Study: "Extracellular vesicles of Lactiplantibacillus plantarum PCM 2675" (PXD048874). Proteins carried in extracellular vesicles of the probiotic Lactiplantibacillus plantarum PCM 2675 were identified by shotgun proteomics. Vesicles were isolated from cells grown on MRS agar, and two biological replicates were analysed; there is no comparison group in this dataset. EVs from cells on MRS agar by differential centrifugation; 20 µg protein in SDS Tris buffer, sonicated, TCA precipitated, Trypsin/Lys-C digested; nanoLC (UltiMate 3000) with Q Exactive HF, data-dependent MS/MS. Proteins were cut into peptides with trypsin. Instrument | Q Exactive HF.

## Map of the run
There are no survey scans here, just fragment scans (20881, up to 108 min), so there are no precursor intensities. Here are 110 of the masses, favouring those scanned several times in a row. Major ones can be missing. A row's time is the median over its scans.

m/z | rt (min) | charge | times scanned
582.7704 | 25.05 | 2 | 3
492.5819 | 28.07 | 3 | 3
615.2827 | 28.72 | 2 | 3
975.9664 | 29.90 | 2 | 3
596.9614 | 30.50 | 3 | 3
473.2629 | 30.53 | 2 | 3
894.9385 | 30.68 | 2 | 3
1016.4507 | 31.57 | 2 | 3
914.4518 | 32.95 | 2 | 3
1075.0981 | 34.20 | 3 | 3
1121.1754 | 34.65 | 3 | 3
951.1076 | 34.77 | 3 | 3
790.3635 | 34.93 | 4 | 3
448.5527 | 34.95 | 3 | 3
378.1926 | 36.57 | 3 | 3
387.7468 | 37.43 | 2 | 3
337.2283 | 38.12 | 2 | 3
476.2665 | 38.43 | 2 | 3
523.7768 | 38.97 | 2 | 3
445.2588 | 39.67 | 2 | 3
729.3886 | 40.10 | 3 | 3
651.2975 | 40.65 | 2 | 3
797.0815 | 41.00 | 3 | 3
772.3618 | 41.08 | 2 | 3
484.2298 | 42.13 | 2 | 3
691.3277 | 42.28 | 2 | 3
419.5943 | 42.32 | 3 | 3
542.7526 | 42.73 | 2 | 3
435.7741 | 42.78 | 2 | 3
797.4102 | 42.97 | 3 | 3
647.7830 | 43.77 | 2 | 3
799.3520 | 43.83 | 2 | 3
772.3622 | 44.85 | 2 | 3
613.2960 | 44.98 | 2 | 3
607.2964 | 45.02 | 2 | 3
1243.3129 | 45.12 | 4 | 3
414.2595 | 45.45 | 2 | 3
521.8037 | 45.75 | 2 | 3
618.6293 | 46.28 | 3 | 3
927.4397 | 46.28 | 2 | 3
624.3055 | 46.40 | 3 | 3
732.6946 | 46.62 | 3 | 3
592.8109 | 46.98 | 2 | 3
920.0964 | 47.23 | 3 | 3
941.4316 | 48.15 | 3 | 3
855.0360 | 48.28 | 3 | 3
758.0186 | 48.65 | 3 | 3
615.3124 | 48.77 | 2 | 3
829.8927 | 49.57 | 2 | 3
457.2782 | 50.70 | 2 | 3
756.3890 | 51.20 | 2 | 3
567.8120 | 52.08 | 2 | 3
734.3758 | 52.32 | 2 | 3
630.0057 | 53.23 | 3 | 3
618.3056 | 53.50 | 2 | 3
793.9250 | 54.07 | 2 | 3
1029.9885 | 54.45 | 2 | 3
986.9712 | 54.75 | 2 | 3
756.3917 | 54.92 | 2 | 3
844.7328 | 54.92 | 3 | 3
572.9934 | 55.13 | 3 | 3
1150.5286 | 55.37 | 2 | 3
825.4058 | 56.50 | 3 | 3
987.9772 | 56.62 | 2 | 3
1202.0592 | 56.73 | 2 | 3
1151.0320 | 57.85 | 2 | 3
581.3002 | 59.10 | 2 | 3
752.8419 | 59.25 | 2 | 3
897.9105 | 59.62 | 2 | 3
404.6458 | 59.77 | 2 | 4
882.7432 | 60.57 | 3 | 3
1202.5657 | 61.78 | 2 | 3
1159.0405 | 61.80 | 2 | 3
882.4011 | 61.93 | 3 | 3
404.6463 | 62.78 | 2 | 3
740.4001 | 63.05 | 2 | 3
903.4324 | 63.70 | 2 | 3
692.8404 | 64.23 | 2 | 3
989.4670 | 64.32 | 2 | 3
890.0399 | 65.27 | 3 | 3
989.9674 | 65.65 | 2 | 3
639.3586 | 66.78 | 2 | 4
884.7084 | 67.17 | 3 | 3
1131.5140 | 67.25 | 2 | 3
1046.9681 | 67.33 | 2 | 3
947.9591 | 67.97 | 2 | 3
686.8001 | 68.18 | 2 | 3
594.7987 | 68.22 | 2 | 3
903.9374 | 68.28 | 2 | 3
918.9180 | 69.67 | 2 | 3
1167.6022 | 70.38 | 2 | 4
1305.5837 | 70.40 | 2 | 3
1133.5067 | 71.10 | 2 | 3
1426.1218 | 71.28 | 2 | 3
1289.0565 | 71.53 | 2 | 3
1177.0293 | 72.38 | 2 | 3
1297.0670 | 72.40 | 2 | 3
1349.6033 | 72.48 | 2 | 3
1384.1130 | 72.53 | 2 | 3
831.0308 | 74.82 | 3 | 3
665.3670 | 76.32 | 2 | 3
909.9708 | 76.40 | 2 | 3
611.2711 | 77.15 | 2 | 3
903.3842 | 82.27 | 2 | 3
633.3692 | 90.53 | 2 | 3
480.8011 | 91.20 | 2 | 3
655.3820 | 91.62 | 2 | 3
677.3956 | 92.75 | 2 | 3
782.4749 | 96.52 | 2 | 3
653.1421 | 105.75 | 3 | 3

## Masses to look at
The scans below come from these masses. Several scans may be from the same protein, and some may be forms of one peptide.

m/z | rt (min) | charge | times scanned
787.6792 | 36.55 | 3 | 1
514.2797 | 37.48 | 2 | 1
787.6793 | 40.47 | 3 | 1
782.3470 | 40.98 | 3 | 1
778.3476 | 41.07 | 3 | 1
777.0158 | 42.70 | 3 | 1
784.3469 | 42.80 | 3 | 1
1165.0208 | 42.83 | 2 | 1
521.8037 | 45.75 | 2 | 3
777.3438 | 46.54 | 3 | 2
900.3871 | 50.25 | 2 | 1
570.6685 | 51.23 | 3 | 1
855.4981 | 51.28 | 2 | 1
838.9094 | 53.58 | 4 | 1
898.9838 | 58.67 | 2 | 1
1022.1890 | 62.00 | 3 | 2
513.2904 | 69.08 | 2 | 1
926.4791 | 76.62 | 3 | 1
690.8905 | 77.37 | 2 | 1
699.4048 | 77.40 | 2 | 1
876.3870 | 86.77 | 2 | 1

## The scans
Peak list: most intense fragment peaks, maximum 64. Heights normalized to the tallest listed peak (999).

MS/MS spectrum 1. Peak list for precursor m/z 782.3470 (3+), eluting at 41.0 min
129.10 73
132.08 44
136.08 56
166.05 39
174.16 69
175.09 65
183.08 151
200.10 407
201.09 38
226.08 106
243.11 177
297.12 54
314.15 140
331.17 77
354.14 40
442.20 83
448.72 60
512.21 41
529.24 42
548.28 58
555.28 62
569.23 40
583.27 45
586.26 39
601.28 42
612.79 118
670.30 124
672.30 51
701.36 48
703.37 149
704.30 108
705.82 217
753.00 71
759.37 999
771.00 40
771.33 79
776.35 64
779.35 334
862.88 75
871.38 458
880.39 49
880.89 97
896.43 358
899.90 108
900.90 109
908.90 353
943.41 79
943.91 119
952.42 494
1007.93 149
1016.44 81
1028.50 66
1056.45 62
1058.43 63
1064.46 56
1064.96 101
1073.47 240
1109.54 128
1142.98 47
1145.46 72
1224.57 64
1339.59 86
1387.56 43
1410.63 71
Ranked matches:
- AQNQSGW[Oxidation]FADDNVHPNTTGNR (90%)
Source protein: Acyltransferase (Nizo2260_2857, A0AB34XYC2, Lactiplantibacillus plantarum)
Annotated peaks:
  759.37 y7
  952.42 y17^2+
  871.38 y15-H2O^2+
  200.10 b2
  896.43 y8
  908.90 y16^2+
  779.35 y14^2+
  1073.47 y19^2+
  705.82 y13^2+
  243.11 int(QN)
  183.08 b2-NH3
  1007.93 y18-NH3^2+
  314.15 b3
  1109.54 y10
  670.30 y12^2+
  943.91 y17-NH3^2+
  612.79 y11^2+
  899.90 y16-H2O^2+
  1064.96 y19-NH3^2+
  880.89 y15^2+ M+1
  1339.59 y12
  442.20 b4
  1016.44 y18^2+
  943.41 y17-H2O^2+
  1410.63 y13
  776.35 precursor-H2O^3+
  1224.57 y11
  555.28 y10^2+
  448.72 y8^2+
  548.28 y5
  1064.46 y19-H2O^2+
  297.12 b3-NH3
  880.39 y15^2+
  529.24 b5
  512.21 b5-NH3
  569.23 b6-NH3
  586.26 b6

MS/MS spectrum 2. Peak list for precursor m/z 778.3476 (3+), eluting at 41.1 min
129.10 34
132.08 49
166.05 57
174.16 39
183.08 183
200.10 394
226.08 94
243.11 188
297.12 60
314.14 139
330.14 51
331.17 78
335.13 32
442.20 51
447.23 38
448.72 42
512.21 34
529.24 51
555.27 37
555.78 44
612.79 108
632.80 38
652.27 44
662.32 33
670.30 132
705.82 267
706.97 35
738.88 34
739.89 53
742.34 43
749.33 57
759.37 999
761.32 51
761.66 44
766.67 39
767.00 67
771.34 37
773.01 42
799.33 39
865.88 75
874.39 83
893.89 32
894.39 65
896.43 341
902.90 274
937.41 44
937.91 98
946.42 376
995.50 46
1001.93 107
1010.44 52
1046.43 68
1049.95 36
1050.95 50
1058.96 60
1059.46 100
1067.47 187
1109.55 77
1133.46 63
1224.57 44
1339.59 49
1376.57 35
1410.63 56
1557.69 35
Relative to scan 1, the neutral mass is about 12.00 Da lighter. Shared peaks include scan 1's y10, y10^2+, y11, y11^2+, y12, y12^2+, y13 and y13^2+. Moved by the same mass, divided by the ion's charge: scan 1's y15^2+ to 874.39, y16^2+ to 902.90, y17^2+ to 946.42, y18^2+ to 1010.44, y19^2+ to 1067.47.
Ranked matches:
- AQNQSGW[Trp->Kynurenin]FADDNVHPNTTGNR (90%)
Source protein: Acyltransferase (Nizo2260_2857, A0AB34XYC2, Lactiplantibacillus plantarum)
Annotated peaks:
  759.37 y7
  200.10 b2
  946.42 y17^2+
  896.43 y8
  902.90 y16^2+
  705.82 y13^2+
  243.11 int(QN)
  1067.47 y19^2+
  183.08 b2-NH3
  314.14 b3
  670.30 y12^2+
  612.79 y11^2+
  1001.93 y18-NH3^2+
  1059.46 y19-NH3^2+ M+1
  937.91 y17-NH3^2+
  874.39 y15^2+
  1109.55 y10
  865.88 y15-NH3^2+
  894.39 y16-NH3^2+
  297.12 b3-NH3
  1058.96 y19-NH3^2+
  1410.63 y13
  1010.44 y18^2+
  330.14 int(NQS)
  529.24 b5
  442.20 b4
  1339.59 y12
  995.50 y9
  1224.57 y11
  937.41 y17-H2O^2+
  555.78 y10^2+ M+1
  742.34 y7-NH3
  448.72 y8^2+
  447.23 y4
  555.27 y10^2+
  1557.69 y14
  512.21 b5-NH3
  662.32 y6
  893.89 y16-H2O^2+
  335.13 int(SGW[Trp->Kynurenin])

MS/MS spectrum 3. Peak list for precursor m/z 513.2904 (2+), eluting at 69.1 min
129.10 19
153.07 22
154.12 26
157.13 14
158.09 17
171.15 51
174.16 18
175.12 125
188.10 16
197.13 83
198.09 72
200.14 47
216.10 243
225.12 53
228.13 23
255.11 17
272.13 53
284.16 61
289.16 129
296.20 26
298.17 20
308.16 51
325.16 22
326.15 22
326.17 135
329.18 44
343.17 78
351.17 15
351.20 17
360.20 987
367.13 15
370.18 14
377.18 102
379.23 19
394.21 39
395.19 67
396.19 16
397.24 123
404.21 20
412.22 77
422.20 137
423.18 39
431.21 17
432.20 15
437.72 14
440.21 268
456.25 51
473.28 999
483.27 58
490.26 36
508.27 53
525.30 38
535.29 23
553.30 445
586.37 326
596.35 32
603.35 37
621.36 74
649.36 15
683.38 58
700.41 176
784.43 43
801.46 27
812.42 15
Ranked matches:
- [Gln->pyro-Glu]-QLTNLIANR (99%)
Source protein: Acyltransferase (Nizo2260_2857, A0AB34XYC2, Lactiplantibacillus plantarum)
Annotated peaks:
  473.28 y4
  360.20 y3
  553.30 b5
  586.37 y5
  440.21 b4
  216.10 int(TN)
  700.41 y6
  422.20 b4-H2O
  326.17 b3
  289.16 y2
  175.12 y1
  197.13 a2
  343.17 y3-NH3
  412.22 a4
  198.09 int(TN-H2O)
  683.38 y6-NH3
  225.12 b2
  272.13 y2-NH3
  456.25 y4-NH3
  308.16 b3-H2O
  200.14 int(NL-CO)
  329.18 int(LTN)
  784.43 y7-NH3
  423.18 b4-NH3
  525.30 a5
  801.46 y7
  228.13 int(NL)
  535.29 b5-H2O
  298.17 a3
  158.09 y1-NH3
  188.10 int(TN-CO)
  649.36 b6-NH3

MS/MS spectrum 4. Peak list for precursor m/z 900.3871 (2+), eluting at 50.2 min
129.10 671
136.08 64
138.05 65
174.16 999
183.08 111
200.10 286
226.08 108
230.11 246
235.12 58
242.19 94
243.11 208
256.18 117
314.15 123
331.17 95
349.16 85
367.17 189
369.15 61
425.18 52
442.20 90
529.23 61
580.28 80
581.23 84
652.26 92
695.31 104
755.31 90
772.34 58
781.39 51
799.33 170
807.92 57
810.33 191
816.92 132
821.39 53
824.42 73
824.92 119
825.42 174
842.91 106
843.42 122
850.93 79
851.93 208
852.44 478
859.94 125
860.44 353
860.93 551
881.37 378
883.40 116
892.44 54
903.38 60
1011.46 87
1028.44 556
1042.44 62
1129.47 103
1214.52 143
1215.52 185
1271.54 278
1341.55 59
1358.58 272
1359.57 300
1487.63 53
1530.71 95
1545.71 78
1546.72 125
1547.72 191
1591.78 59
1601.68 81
Relative to scan 2, this peptide measures about 533.26 Da lighter. Shared peaks include scan 2's b2, b3, b4 and b5.
Ranked matches:
- AQNQSGWFADDNVHPN (99%)
Source protein: Acyltransferase (Nizo2260_2857, A0AB34XYC2, Lactiplantibacillus plantarum)
Annotated peaks:
  1028.44 y9
  881.37 y8
  1359.57 y12 M+1
  200.10 b2
  1271.54 y11
  1358.58 y12
  230.11 y2
  810.33 y7
  367.17 y3
  1215.52 y10 M+1
  1214.52 y10
  314.15 b3
  183.08 b2-NH3
  695.31 y6
  442.20 b4
  755.31 b7-NH3
  349.16 y3-H2O
  580.28 y5
  529.23 b5
  1341.55 y12-NH3
  772.34 b7
  425.18 b4-NH3

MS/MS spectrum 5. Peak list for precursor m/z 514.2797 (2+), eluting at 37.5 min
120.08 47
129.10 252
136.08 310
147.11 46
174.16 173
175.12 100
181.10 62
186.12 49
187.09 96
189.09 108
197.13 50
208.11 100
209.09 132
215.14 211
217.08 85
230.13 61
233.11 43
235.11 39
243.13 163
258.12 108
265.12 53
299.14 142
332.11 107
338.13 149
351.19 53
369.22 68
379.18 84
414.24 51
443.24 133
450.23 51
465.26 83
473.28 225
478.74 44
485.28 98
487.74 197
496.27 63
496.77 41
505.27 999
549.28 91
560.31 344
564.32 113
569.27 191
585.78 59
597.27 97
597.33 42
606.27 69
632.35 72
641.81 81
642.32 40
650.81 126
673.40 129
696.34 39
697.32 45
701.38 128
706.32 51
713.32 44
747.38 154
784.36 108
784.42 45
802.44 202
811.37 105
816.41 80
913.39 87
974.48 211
Ranked matches:
- QPELSGQLR (99%)
Source protein: ATP synthase subunit c (atpE, Q88UT8, Lactiplantibacillus plantarum)
Annotated peaks:
  505.27 precursor-H2O^2+
  560.31 y5
  473.28 y4
  802.44 y7
  338.13 b3-NH3
  209.09 b2-NH3
  673.40 y6
  208.11 b2-H2O
  175.12 y1
  784.42 y7-H2O

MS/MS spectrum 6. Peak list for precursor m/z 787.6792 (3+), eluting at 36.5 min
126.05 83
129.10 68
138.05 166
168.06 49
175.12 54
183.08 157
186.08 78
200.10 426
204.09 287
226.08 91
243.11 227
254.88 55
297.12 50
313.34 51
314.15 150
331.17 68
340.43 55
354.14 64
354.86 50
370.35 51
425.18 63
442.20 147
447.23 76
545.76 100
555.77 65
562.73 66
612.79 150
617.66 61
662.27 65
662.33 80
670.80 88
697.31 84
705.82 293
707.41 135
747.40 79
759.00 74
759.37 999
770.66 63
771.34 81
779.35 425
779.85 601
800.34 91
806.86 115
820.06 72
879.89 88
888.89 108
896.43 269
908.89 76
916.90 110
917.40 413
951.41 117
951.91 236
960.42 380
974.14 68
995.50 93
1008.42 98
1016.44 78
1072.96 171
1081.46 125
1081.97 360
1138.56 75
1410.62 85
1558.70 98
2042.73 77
Relative to scan 1, the neutral mass is about 16.00 Da heavier. Recurring here: that scan's b3, b4, y7, y8, y11^2+, y13, y13^2+ and y14^2+. Shifted by that mass, divided by the ion's charge: that scan's y16^2+ to 916.90, y17^2+ to 960.42, y19^2+ to 1081.46.
Ranked matches:
- AQNQSGW[Dioxidation]FADDNVHPNTTGNR (85%)
- none of these (15%)
Source protein: Acyltransferase (Nizo2260_2857, A0AB34XYC2, Lactiplantibacillus plantarum)
Annotated peaks:
  759.37 y7
  779.85 y14^2+ M+1
  200.10 b2
  779.35 y14^2+
  960.42 y17^2+
  705.82 y13^2+
  896.43 y8
  951.91 y17-NH3^2+
  243.11 int(QN)
  1072.96 y19-NH3^2+
  183.08 b2-NH3
  612.79 y11^2+
  314.15 b3
  442.20 b4
  1081.46 y19^2+
  916.90 y16^2+
  1008.42 b18^2+
  995.50 y9
  879.89 y15-NH3^2+
  1410.62 y13
  697.31 y13-NH3^2+
  662.33 y6
  447.23 y4
  425.18 b4-NH3
  175.12 y1
  297.12 b3-NH3

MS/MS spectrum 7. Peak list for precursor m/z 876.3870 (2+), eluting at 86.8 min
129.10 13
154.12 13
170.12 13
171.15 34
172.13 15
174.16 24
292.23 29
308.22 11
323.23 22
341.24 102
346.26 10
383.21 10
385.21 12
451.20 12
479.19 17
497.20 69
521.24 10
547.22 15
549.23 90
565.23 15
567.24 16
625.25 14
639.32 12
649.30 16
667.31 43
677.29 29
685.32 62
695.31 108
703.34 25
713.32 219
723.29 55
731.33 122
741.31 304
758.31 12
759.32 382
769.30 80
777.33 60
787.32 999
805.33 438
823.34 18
Ranked matches: not identified

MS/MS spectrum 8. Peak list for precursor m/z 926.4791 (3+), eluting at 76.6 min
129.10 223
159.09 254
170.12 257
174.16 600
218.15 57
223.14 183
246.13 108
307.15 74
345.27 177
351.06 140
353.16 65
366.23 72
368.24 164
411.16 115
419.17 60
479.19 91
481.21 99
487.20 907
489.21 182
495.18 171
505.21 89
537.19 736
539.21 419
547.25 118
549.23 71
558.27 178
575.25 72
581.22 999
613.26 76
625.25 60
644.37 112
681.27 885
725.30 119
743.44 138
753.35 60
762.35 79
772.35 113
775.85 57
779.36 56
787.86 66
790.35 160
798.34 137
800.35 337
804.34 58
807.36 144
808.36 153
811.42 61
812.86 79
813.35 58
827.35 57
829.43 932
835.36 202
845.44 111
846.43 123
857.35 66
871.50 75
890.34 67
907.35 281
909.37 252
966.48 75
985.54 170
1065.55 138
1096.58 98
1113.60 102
Ranked matches:
- [Gln->pyro-Glu]-QIFWVTAHVPTQSWQNQVNAQIAK (90%)
Source protein: Acyltransferase (Nizo2260_2857, A0AB34XYC2, Lactiplantibacillus plantarum)
Annotated peaks:
  829.43 b7
  159.09 imm W
  129.10 y1-H2O
  558.27 b4
  985.54 y9
  1065.55 b9
  743.44 y7
  644.37 y6
  1113.60 y10
  1096.58 y10-NH3
  871.50 y8
  966.48 b8
  811.42 b7-H2O
  218.15 y2

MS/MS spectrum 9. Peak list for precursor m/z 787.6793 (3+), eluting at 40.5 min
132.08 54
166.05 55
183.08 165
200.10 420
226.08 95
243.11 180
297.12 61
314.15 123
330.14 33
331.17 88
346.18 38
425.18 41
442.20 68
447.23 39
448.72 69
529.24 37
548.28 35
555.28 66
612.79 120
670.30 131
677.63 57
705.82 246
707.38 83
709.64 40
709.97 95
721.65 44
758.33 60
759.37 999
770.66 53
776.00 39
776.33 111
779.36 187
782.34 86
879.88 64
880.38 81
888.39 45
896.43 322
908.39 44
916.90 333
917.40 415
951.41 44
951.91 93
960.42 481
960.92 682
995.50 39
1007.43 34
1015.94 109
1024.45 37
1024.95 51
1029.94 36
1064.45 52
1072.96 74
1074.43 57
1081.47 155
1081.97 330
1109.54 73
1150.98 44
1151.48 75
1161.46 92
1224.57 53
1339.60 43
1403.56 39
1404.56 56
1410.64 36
Same precursor as scan 6, but 4 min later. Recurring here: scan 6's y9, y11^2+, y13, y13^2+, y14^2+, y16^2+, y17^2+ and y19^2+.
Ranked matches:
- AQNQSGW[Dioxidation]FADDNVHPNTTGNR (90%)
Source protein: Acyltransferase (Nizo2260_2857, A0AB34XYC2, Lactiplantibacillus plantarum)
Annotated peaks:
  759.37 y7
  960.92 y17^2+ M+1
  960.42 y17^2+
  200.10 b2
  917.40 y16^2+ M+1
  916.90 y16^2+
  1081.97 y19^2+ M+1
  896.43 y8
  705.82 y13^2+
  779.36 y14^2+
  243.11 int(QN)
  183.08 b2-NH3
  1081.47 y19^2+
  670.30 y12^2+
  314.15 b3
  612.79 y11^2+
  1015.94 y18-NH3^2+
  951.91 y17-NH3^2+
  880.38 y15-NH3^2+ M+1
  1072.96 y19-NH3^2+
  1109.54 y10
  448.72 y8^2+
  442.20 b4
  555.28 y10^2+
  879.88 y15-NH3^2+
  297.12 b3-NH3
  1224.57 y11
  888.39 y15^2+
  908.39 y16-NH3^2+
  1339.60 y12
  425.18 b4-NH3
  447.23 y4
  995.50 y9
  346.18 y3
  529.24 b5
  1024.45 y18^2+
  1410.64 y13
  548.28 y5
  330.14 int(NQS)

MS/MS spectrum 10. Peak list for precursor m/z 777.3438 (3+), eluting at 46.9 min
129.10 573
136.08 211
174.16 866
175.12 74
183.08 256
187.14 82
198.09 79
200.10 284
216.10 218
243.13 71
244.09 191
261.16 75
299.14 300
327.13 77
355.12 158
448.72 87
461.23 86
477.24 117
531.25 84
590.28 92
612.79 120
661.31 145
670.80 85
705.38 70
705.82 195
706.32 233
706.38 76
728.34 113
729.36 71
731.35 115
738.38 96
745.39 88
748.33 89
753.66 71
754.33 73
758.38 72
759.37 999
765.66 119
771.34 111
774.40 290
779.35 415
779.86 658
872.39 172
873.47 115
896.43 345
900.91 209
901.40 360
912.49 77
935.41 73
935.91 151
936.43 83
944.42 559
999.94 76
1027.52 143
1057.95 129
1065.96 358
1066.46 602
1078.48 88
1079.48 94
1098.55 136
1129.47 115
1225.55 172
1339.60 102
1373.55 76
Against scan 2, the neutral mass is about 3.01 Da lighter. Recurring here: that scan's b2, y7, y8, y8^2+, y11^2+, y12 and y13^2+. Moved by the same mass, divided by the ion's charge: that scan's y19^2+ to 1065.96.
Ranked matches:
- AQN[Deamidated]QSGWFADDNVHPNTTGNR (85%)
- AQNQ[Deamidated]SGWFADDNVHPNTTGNR (15%)
The peaks do not settle the modification site.
Source protein: Acyltransferase (Nizo2260_2857, A0AB34XYC2, Lactiplantibacillus plantarum)
Annotated peaks, assuming the first:
  759.37 y7
  779.86 y14^2+ M+1
  1066.46 y19^2+ M+1
  944.42 y17^2+
  779.35 y14^2+
  901.40 y16^2+ M+1
  1065.96 y19^2+
  896.43 y8
  200.10 b2
  183.08 b2-NH3
  706.32 y13^2+ M+1
  900.91 y16^2+
  705.82 y13^2+
  872.39 y15^2+
  935.91 y17-NH3^2+
  612.79 y11^2+
  771.34 precursor-H2O^3+
  1339.60 y12
  448.72 y8^2+
  531.25 y5-NH3
  999.94 y18-NH3^2+
  175.12 y1
  935.41 y17-H2O^2+
  753.66 y20^3+

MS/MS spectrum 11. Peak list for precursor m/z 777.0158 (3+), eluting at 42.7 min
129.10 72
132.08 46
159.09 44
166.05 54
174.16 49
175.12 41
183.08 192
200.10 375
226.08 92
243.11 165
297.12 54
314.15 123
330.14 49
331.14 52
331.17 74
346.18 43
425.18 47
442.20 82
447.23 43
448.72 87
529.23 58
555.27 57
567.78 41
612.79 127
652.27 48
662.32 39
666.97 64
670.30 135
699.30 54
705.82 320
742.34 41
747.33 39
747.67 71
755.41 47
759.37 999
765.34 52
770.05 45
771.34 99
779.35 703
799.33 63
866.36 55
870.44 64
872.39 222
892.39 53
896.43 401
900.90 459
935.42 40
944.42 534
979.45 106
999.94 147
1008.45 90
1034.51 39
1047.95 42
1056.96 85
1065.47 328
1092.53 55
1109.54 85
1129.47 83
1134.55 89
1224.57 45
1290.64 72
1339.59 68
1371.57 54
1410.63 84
Compared with scan 10, the neutral mass is about 0.98 Da lighter. Shared peaks include that scan's y8^2+, y11^2+, y12, y13^2+, y14^2+, y15^2+, y16^2+ and y17^2+. Moved by the same mass, divided by the ion's charge: that scan's y19^2+ to 1065.47.
Ranked matches:
- AQNQSGWFADDNVHPNTTGNR (99%)
Source protein: Acyltransferase (Nizo2260_2857, A0AB34XYC2, Lactiplantibacillus plantarum)
Annotated peaks:
  759.37 y7
  779.35 y14^2+
  944.42 y17^2+
  900.90 y16^2+
  896.43 y8
  200.10 b2
  1065.47 y19^2+
  705.82 y13^2+
  872.39 y15^2+
  183.08 b2-NH3
  243.11 int(QN)
  999.94 y18-NH3^2+
  670.30 y12^2+
  612.79 y11^2+
  314.15 b3
  771.34 precursor-NH3^3+
  1008.45 y18^2+
  448.72 y8^2+
  1056.96 y19-NH3^2+
  1109.54 y10
  1410.63 y13
  442.20 b4
  1339.59 y12
  529.23 b5
  555.27 y10^2+
  297.12 b3-NH3
  892.39 y16-NH3^2+
  331.14 int(SGW)
  330.14 int(NQS)
  425.18 b4-NH3
  1224.57 y11
  159.09 imm W
  447.23 y4
  346.18 y3
  175.12 y1
  742.34 y7-NH3
  935.42 y17-H2O^2+
  662.32 y6

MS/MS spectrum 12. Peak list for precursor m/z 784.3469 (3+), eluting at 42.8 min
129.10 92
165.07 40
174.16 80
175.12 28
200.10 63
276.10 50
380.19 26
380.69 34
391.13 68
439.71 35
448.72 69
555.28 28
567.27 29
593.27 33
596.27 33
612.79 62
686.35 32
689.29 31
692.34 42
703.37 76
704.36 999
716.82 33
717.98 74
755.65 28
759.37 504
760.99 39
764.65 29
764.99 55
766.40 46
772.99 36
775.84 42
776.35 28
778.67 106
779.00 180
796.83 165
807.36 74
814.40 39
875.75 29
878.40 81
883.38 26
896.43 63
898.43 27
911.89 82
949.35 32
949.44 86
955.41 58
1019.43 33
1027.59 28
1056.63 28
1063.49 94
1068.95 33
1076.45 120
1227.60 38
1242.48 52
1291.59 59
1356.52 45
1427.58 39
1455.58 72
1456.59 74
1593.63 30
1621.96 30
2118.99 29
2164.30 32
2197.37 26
Compared with scan 11, the neutral mass is about 21.99 Da heavier. Recurring here: that scan's b2, y1, y7, y8, y8^2+, y10^2+ and y11^2+. Shifted by that mass, divided by the ion's charge: scan 11's y13^2+ to 716.82, y15^2+ to 883.38, y16^2+ to 911.89, y17^2+ to 955.41, y18^2+ to 1019.43.
Ranked matches:
- AQNQSGWFADDNVHPNTTGNR + a sodium ion in place of a proton (+21.982 Da) (site open) (90%)
Source protein: Acyltransferase (Nizo2260_2857, A0AB34XYC2, Lactiplantibacillus plantarum)
Annotated peaks:
  759.37 y7
  779.00 precursor-NH3^3+ M+1
  796.83 b14^2+
  1076.45 y19^2+
  778.67 precursor-NH3^3+
  911.89 y16^2+
  1456.59 b13 M+1
  717.98 y19^3+
  1455.58 b13
  448.72 y8^2+
  896.43 y8
  200.10 b2
  612.79 y11^2+
  955.41 y17^2+
  1242.48 b11
  1356.52 b12
  439.71 y8-H2O^2+
  1019.43 y18^2+
  716.82 y13^2+
  175.12 y1
  555.28 y10^2+
  380.19 y7^2+
  883.38 y15^2+

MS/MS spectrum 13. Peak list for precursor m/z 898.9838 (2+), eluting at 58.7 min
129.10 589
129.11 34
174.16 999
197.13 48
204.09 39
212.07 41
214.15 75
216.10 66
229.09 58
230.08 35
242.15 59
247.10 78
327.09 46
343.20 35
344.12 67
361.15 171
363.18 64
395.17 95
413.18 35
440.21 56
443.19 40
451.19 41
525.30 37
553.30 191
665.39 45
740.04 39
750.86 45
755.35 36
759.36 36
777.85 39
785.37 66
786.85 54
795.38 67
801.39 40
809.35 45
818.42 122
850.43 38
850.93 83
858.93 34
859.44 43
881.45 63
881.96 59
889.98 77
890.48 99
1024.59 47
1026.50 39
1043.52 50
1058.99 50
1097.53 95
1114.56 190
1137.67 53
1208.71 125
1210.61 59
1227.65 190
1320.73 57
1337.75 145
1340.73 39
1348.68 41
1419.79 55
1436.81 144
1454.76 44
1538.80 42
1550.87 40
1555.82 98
Ranked matches:
- QLTNLIANRIAEVNNN (99%)
Source protein: Acyltransferase (Nizo2260_2857, A0AB34XYC2, Lactiplantibacillus plantarum)
Annotated peaks:
  553.30 b5-NH3
  1114.56 y10
  1227.65 y11
  361.15 y3
  1337.75 b12
  1436.81 b13
  1208.71 b11
  890.48 precursor-NH3^2+
  1555.82 y14
  1097.53 y10-NH3
  247.10 y2
  889.98 precursor-H2O^2+
  214.15 a2
  344.12 y3-NH3
  216.10 int(TN)
  1210.61 y11-NH3
  242.15 b2
  229.09 y2-H2O
  1320.73 b12-NH3
  440.21 b4-NH3
  1419.79 b13-NH3
  1137.67 b10
  1043.52 y9
  1024.59 b9
  665.39 b6-H2O
  1454.76 y13
  1538.80 y14-NH3
  443.19 y4-NH3
  1550.87 b14
  1026.50 y9-NH3
  1340.73 y12
  343.20 b3
  230.08 y2-NH3

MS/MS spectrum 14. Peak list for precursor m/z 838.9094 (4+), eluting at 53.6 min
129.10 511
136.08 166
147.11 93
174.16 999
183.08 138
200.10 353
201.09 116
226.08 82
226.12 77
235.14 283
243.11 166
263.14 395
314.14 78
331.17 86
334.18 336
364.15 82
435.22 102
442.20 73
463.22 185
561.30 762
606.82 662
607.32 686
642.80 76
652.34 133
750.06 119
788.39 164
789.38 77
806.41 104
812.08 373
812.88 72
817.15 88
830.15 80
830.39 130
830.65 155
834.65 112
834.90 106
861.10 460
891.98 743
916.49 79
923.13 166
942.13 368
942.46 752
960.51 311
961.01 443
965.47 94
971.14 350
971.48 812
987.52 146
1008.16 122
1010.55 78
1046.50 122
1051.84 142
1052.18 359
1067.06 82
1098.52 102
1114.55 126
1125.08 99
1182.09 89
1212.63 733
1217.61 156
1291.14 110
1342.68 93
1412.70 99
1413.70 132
Against scan 11, this peptide measures about 1023.58 Da heavier. Shared peaks include scan 11's b2, b3 and b4. Shifted by that mass, divided by the ion's charge: scan 11's y8^2+ to 960.51 (y17^2+ here), y10^2+ to 1067.06 (y19^2+ here), y12^2+ to 1182.09 (y21^2+ here), y13^2+ to 1217.61 (y22^2+ here), y14^2+ to 1291.14 (y23^2+ here).
Ranked matches:
- AQNQSGWFADDNVHPNTTGNRQLTNLIANR (90%)
Source protein: Acyltransferase (Nizo2260_2857, A0AB34XYC2, Lactiplantibacillus plantarum)
Annotated peaks:
  971.48 y26^3+ M+1
  942.46 y25^3+ M+1
  891.98 y16^2+
  861.10 y23^3+
  961.01 y17^2+ M+1
  812.08 y22^3+
  942.13 y25^3+
  1052.18 y28^3+ M+1
  200.10 b2
  971.14 y26^3+
  960.51 y17^2+
  923.13 y24^3+
  1217.61 y22^2+
  1051.84 y28^3+
  183.08 b2-NH3
  750.06 y20^3+
  834.65 precursor-NH3^4+
  1291.14 y23^2+
  834.90 precursor-NH3^4+ M+1
  1412.70 y25^2+
  1182.09 y21^2+
  1067.06 y19^2+
  314.14 b3
  442.20 b4

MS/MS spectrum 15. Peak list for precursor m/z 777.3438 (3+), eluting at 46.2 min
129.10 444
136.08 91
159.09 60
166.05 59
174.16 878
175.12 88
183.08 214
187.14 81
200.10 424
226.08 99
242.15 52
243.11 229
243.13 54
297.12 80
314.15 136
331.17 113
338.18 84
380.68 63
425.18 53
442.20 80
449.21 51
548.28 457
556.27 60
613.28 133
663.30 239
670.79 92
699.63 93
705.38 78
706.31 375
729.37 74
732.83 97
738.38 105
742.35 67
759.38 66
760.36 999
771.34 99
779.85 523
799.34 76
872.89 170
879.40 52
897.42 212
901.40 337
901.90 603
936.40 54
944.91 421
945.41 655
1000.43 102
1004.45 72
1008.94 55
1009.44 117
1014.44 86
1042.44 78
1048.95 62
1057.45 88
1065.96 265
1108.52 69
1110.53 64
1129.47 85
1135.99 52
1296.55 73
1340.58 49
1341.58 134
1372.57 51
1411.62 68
The same precursor as scan 10. A modification may sit on another residue here, which would move the fragments between the two sites. The peaks in common include scan 10's b2, y1 and y19^2+.
Ranked matches:
- AQNQSGWFADDNVHPN[Deamidated]TTGNR (98%)
Source protein: Acyltransferase (Nizo2260_2857, A0AB34XYC2, Lactiplantibacillus plantarum)
Annotated peaks:
  760.36 y7
  945.41 y17^2+ M+1
  901.90 y16^2+ M+1
  779.85 y14^2+
  548.28 y5
  200.10 b2
  944.91 y17^2+
  706.31 y13^2+
  901.40 y16^2+
  1065.96 y19^2+
  663.30 y6
  243.11 int(QN)
  183.08 b2-NH3
  897.42 y8
  872.89 y15^2+
  314.15 b3
  613.28 y11^2+
  1009.44 y18^2+ M+1
  1000.43 y18-NH3^2+
  771.34 precursor-H2O^3+
  670.79 y12^2+
  1057.45 y19-NH3^2+
  175.12 y1
  442.20 b4
  297.12 b3-NH3
  1411.62 y13
  742.35 y7-H2O
  1110.53 y10
  380.68 y7^2+
  159.09 imm W
  1008.94 y18^2+
  936.40 y17-NH3^2+
  425.18 b4-NH3
  879.40 y8-H2O
  449.21 y8^2+
  1340.58 y12

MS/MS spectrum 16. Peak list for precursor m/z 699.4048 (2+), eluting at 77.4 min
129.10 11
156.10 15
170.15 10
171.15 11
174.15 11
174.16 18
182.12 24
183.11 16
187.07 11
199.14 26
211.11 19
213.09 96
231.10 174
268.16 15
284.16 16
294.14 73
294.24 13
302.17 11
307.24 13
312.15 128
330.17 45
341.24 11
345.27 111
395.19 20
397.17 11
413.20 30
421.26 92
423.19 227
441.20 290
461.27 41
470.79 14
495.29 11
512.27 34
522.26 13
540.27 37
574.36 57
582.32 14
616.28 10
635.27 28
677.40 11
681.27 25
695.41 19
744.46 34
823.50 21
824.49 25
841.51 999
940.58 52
Ranked matches:
- QVTEVPGIINSLK (90%)
Source protein: Acyltransferase (Nizo2260_2857, A0AB34XYC2, Lactiplantibacillus plantarum)
Annotated peaks:
  841.51 y8
  441.20 b4-NH3
  231.10 int(TE)
  312.15 b3-NH3
  213.09 int(TE-H2O)
  421.26 y8^2+
  574.36 y5
  940.58 y9
  330.17 int(VTE)
  461.27 y4
  540.27 b5-NH3
  744.46 y7
  824.49 y8-NH3
  823.50 y8-H2O
  211.11 b2-NH3
  268.16 int(PGI)
  470.79 y9^2+
  582.32 int(PGIINS)
  129.10 y1-H2O
  495.29 int(PGIIN)

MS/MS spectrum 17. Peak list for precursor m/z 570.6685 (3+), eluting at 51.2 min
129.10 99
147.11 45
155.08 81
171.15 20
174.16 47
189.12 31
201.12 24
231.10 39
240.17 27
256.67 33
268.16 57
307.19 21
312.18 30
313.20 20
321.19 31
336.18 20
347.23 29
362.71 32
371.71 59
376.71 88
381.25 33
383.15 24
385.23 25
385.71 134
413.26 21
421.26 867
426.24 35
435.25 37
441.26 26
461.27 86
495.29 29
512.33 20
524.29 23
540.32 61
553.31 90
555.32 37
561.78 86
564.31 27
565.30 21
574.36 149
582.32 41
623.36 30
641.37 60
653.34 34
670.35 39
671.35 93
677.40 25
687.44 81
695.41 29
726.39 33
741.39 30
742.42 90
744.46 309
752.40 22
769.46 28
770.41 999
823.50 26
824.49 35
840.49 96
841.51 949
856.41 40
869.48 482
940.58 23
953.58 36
Compared with scan 16, this peptide measures about 312.19 Da heavier. Shared peaks include that scan's y4, y5, y7, y8, y8^2+ and y9.
Ranked matches:
- VGRQVTEVPGIINSLK (99%)
Source protein: Acyltransferase (Nizo2260_2857, A0AB34XYC2, Lactiplantibacillus plantarum)
Annotated peaks:
  770.41 b7
  841.51 y8
  421.26 y8^2+
  869.48 b8
  744.46 y7
  574.36 y5
  385.71 b7^2+
  129.10 a2
  742.42 a7
  376.71 b7-H2O^2+
  461.27 y4
  687.44 y6
  155.08 int(PG)
  540.32 b5
  641.37 b6
  268.16 int(PGI)
  147.11 y1
  582.32 int(PGIINS)
  231.10 int(TE)
  435.25 b8^2+
  824.49 y8-NH3
  426.24 b8-H2O^2+
  381.25 int(PGII)
  321.19 b6^2+
  312.18 b6-H2O^2+
  623.36 b6-H2O
  495.29 int(PGIIN)
  347.23 y3
  823.50 y8-H2O
  441.26 b4
  201.12 int(VT)
  940.58 y9
  752.40 b7-H2O
  413.26 a4
  512.33 a5
  313.20 b3

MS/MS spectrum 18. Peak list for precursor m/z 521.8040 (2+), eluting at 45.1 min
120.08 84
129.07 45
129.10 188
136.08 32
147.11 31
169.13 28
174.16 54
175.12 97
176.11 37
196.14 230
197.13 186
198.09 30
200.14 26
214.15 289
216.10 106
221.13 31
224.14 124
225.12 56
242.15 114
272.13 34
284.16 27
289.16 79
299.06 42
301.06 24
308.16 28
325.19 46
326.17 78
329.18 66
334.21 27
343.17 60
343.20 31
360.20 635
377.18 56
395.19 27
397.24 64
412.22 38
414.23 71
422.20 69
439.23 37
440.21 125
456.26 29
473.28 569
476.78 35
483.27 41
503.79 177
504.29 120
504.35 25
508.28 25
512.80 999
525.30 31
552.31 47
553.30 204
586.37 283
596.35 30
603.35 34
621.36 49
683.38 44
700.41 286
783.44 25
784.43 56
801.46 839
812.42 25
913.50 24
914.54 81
Against scan 3, the neutral mass is about 17.03 Da heavier. The peaks in common include scan 3's y1, y2, y3, y4, y5, y6 and y7. Moved by the same mass: that scan's b2 to 242.15, b3 to 343.20.
Ranked matches:
- QLTNLIANR (99%)
Source protein: Acyltransferase (Nizo2260_2857, A0AB34XYC2, Lactiplantibacillus plantarum)
Annotated peaks:
  512.80 precursor-H2O^2+
  801.46 y7
  360.20 y3
  473.28 y4
  214.15 a2
  700.41 y6
  586.37 y5
  553.30 b5-NH3
  440.21 b4-NH3
  224.14 b2-H2O
  242.15 b2
  216.10 int(TN)
  175.12 y1
  914.54 y8
  289.16 y2
  326.17 b3-NH3
  329.18 int(LTN)
  343.17 y3-NH3
  225.12 b2-NH3
  784.43 y7-NH3
  552.31 b5-H2O
  325.19 b3-H2O
  683.38 y6-NH3
  439.23 b4-H2O
  272.13 y2-NH3
  343.20 b3
  198.09 int(TN-H2O)
  456.26 y4-NH3
  783.44 y7-H2O

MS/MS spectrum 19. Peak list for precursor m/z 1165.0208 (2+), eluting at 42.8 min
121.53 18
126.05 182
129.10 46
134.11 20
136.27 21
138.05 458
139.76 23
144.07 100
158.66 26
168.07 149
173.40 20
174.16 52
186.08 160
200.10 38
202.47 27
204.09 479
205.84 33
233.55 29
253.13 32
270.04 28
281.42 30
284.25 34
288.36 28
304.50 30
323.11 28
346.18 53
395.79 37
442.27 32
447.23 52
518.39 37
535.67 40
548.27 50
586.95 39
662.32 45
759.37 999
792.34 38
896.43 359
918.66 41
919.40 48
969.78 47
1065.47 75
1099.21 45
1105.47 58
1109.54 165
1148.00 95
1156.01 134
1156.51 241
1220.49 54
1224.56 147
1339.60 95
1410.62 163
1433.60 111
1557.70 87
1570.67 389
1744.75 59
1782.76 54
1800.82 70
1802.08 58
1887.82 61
The same neutral mass as scan 11, in a different charge state and at about the same time. The peaks in common include scan 11's y6, y7, y8, y10, y11, y12, y13 and y19^2+.
Ranked matches:
- AQNQSGWFADDNVHPNTTGNR (99%)
Source protein: Acyltransferase (Nizo2260_2857, A0AB34XYC2, Lactiplantibacillus plantarum)
Annotated peaks:
  759.37 y7
  1570.67 b14
  896.43 y8
  1156.51 precursor-NH3^2+
  1109.54 y10
  1410.62 y13
  1224.56 y11
  1156.01 precursor-H2O^2+
  1433.60 b13
  1339.60 y12
  1557.70 y14
  1065.47 y19^2+
  1800.82 y16
  1887.82 y17
  1105.47 b10
  1220.49 b11
  346.18 y3
  447.23 y4
  548.27 y5
  919.40 b8
  662.32 y6
  200.10 b2

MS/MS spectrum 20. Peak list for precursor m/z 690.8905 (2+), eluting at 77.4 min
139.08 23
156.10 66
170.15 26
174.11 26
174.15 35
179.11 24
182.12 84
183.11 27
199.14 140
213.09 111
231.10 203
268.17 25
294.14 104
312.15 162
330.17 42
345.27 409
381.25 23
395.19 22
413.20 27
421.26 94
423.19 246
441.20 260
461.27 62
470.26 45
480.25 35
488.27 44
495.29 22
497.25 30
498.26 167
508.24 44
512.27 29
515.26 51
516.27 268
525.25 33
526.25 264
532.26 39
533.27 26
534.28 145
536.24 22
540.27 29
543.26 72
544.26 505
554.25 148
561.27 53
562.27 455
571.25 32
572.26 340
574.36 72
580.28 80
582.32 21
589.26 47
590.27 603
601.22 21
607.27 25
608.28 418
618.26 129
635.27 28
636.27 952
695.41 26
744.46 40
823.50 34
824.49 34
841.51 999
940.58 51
Against scan 16, this peptide measures about 17.03 Da lighter. The peaks in common include that scan's y4, y5, y7, y8, y8^2+ and y9.
Ranked matches:
- [Gln->pyro-Glu]-QVTEVPGIINSLK (99%)
Source protein: Acyltransferase (Nizo2260_2857, A0AB34XYC2, Lactiplantibacillus plantarum)
Annotated peaks:
  841.51 y8
  441.20 b4
  423.19 b4-H2O
  312.15 b3
  294.14 b3-H2O
  421.26 y8^2+
  574.36 y5
  461.27 y4
  940.58 y9
  330.17 int(VTE)
  744.46 y7
  823.50 y8-H2O
  824.49 y8-NH3
  512.27 a5
  540.27 b5
  183.11 a2
  413.20 a4
  268.17 int(PGI)
  381.25 int(PGII)
  495.29 int(PGIIN)
  582.32 int(PGIINS)

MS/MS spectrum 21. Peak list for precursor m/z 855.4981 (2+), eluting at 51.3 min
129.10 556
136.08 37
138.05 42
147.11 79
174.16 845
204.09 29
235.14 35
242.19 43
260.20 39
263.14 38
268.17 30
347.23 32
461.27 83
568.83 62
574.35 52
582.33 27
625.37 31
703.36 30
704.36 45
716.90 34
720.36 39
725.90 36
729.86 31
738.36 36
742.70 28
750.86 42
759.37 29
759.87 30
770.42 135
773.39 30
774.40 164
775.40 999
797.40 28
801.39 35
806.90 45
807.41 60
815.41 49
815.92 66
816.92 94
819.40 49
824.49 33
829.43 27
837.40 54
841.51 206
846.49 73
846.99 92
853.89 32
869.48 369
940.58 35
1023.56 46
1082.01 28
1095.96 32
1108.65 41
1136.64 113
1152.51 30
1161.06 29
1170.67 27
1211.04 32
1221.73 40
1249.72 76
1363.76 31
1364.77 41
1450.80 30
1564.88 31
Same neutral mass as scan 17, in a different charge state and at about the same time. The peaks in common include that scan's b7, b8, y1, y3, y4, y5, y8 and y9.
Ranked matches:
- VGRQVTEVPGIINSLK (99%)
Source protein: Acyltransferase (Nizo2260_2857, A0AB34XYC2, Lactiplantibacillus plantarum)
Annotated peaks:
  129.10 a2
  869.48 b8
  841.51 y8
  770.42 b7
  1136.64 b11
  846.99 precursor-NH3^2+
  461.27 y4
  147.11 y1
  1249.72 b12
  846.49 precursor-H2O^2+
  568.83 b11^2+
  574.35 y5
  1023.56 b10
  242.19 y2-H2O
  1108.65 a11
  1364.77 b13 M+1
  1221.73 a12
  260.20 y2
  725.90 b14^2+
  940.58 y9
  716.90 b14-H2O^2+
  824.49 y8-NH3
  347.23 y3
  625.37 b12^2+
  1363.76 b13
  268.17 int(PGI)
  1450.80 b14
  582.33 int(PGIINS)
  1170.67 y11

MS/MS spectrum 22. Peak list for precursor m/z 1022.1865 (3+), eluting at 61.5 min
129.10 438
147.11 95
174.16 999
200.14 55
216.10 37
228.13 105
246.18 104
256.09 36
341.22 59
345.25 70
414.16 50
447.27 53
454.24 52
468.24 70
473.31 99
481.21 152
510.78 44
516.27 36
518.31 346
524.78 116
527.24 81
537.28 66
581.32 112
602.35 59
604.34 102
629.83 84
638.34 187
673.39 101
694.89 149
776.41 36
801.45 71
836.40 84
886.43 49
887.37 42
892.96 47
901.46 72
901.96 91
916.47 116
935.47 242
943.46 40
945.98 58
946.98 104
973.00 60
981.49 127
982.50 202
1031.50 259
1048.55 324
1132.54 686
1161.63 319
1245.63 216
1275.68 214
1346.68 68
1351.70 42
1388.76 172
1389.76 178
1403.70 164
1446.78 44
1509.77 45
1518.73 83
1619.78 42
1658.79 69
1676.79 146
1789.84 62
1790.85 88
Ranked matches:
- SQGQLAHNVLLNIGTN[Deamidated]GTITDDQAEQVVK (98%)
Source protein: Acyltransferase (Nizo2260_2857, A0AB34XYC2, Lactiplantibacillus plantarum)
Annotated peaks:
  1132.54 y10
  129.10 y1-H2O
  1048.55 b10
  1161.63 b11
  1031.50 y9
  935.47 b9
  1245.63 y11
  1275.68 b12
  638.34 b12^2+
  1389.76 b13 M+1
  1388.76 b13
  1403.70 y13
  694.89 b13^2+
  1676.79 y16
  524.78 b10^2+
  916.47 y8
  581.32 b11^2+
  228.13 int(LN)
  246.18 y2
  673.39 y6
  473.31 y4
  147.11 y1
  901.96 b18-H2O^2+ M+1
  629.83 b12-NH3^2+
  836.40 b8
  1518.73 y14
  901.46 b18-H2O^2+
  801.45 y7
  345.25 y3
  468.24 b9^2+
  1658.79 y16-H2O
  1346.68 y12
  602.35 y5
  341.22 int(LLN)
  200.14 int(LN-CO)
  886.43 y17-H2O^2+
  1619.78 y15
  943.46 y18-H2O^2+
  216.10 b2
  256.09 b3-NH3
  516.27 b10-NH3^2+

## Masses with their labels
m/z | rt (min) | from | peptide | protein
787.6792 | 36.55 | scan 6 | AQNQSGW[Dioxidation]FADDNVHPNTTGNR | Acyltransferase (A0AB34XYC2)
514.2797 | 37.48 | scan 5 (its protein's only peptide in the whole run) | QPELSGQLR | atpE (rests on one peptide)
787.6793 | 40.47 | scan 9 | AQNQSGW[Dioxidation]FADDNVHPNTTGNR | Acyltransferase (A0AB34XYC2)
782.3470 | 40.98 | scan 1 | AQNQSGW[Oxidation]FADDNVHPNTTGNR | Acyltransferase (A0AB34XYC2)
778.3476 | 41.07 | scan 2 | AQNQSGW[Trp->Kynurenin]FADDNVHPNTTGNR | Acyltransferase (A0AB34XYC2)
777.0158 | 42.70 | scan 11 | AQNQSGWFADDNVHPNTTGNR | Acyltransferase (A0AB34XYC2)
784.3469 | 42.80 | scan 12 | AQNQSGWFADDNVHPNTTGNR with a sodium ion in place of a proton (+21.982 Da) (unlocalised) | Acyltransferase (A0AB34XYC2)
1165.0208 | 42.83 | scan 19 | AQNQSGWFADDNVHPNTTGNR | Acyltransferase (A0AB34XYC2)
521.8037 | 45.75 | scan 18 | QLTNLIANR | Acyltransferase (A0AB34XYC2)
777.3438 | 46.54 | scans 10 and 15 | AQNQSGWFADDNVHPN[Deamidated]TTGNR | Acyltransferase (A0AB34XYC2)
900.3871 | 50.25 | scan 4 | AQNQSGWFADDNVHPN | Acyltransferase (A0AB34XYC2)
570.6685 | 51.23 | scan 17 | VGRQVTEVPGIINSLK | Acyltransferase (A0AB34XYC2)
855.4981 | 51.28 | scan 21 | VGRQVTEVPGIINSLK | Acyltransferase (A0AB34XYC2)
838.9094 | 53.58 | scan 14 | AQNQSGWFADDNVHPNTTGNRQLTNLIANR | Acyltransferase (A0AB34XYC2)
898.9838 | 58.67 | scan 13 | QLTNLIANRIAEVNNN | Acyltransferase (A0AB34XYC2)
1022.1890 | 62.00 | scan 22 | SQGQLAHNVLLNIGTN[Deamidated]GTITDDQAEQVVK | Acyltransferase (A0AB34XYC2)
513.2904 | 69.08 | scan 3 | [Gln->pyro-Glu]-QLTNLIANR | Acyltransferase (A0AB34XYC2)
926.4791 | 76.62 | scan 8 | [Gln->pyro-Glu]-QIFWVTAHVPTQSWQNQVNAQIAK | Acyltransferase (A0AB34XYC2)
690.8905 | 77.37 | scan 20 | [Gln->pyro-Glu]-QVTEVPGIINSLK | Acyltransferase (A0AB34XYC2)
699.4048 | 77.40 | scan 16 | QVTEVPGIINSLK | Acyltransferase (A0AB34XYC2)
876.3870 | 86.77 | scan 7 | unassigned | -

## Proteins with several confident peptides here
- Scans 1, 2, 3, 4, 6, 8, 9, 10, 11, 12, 13, 14, 15, 16, 17, 18, 19, 20, 21 and 22: 9 peptides of Acyltransferase (Nizo2260_2857, A0AB34XYC2, Lactiplantibacillus plantarum). These scans cover residues 533-577, 584-607 and 624-660 of its 660 residues.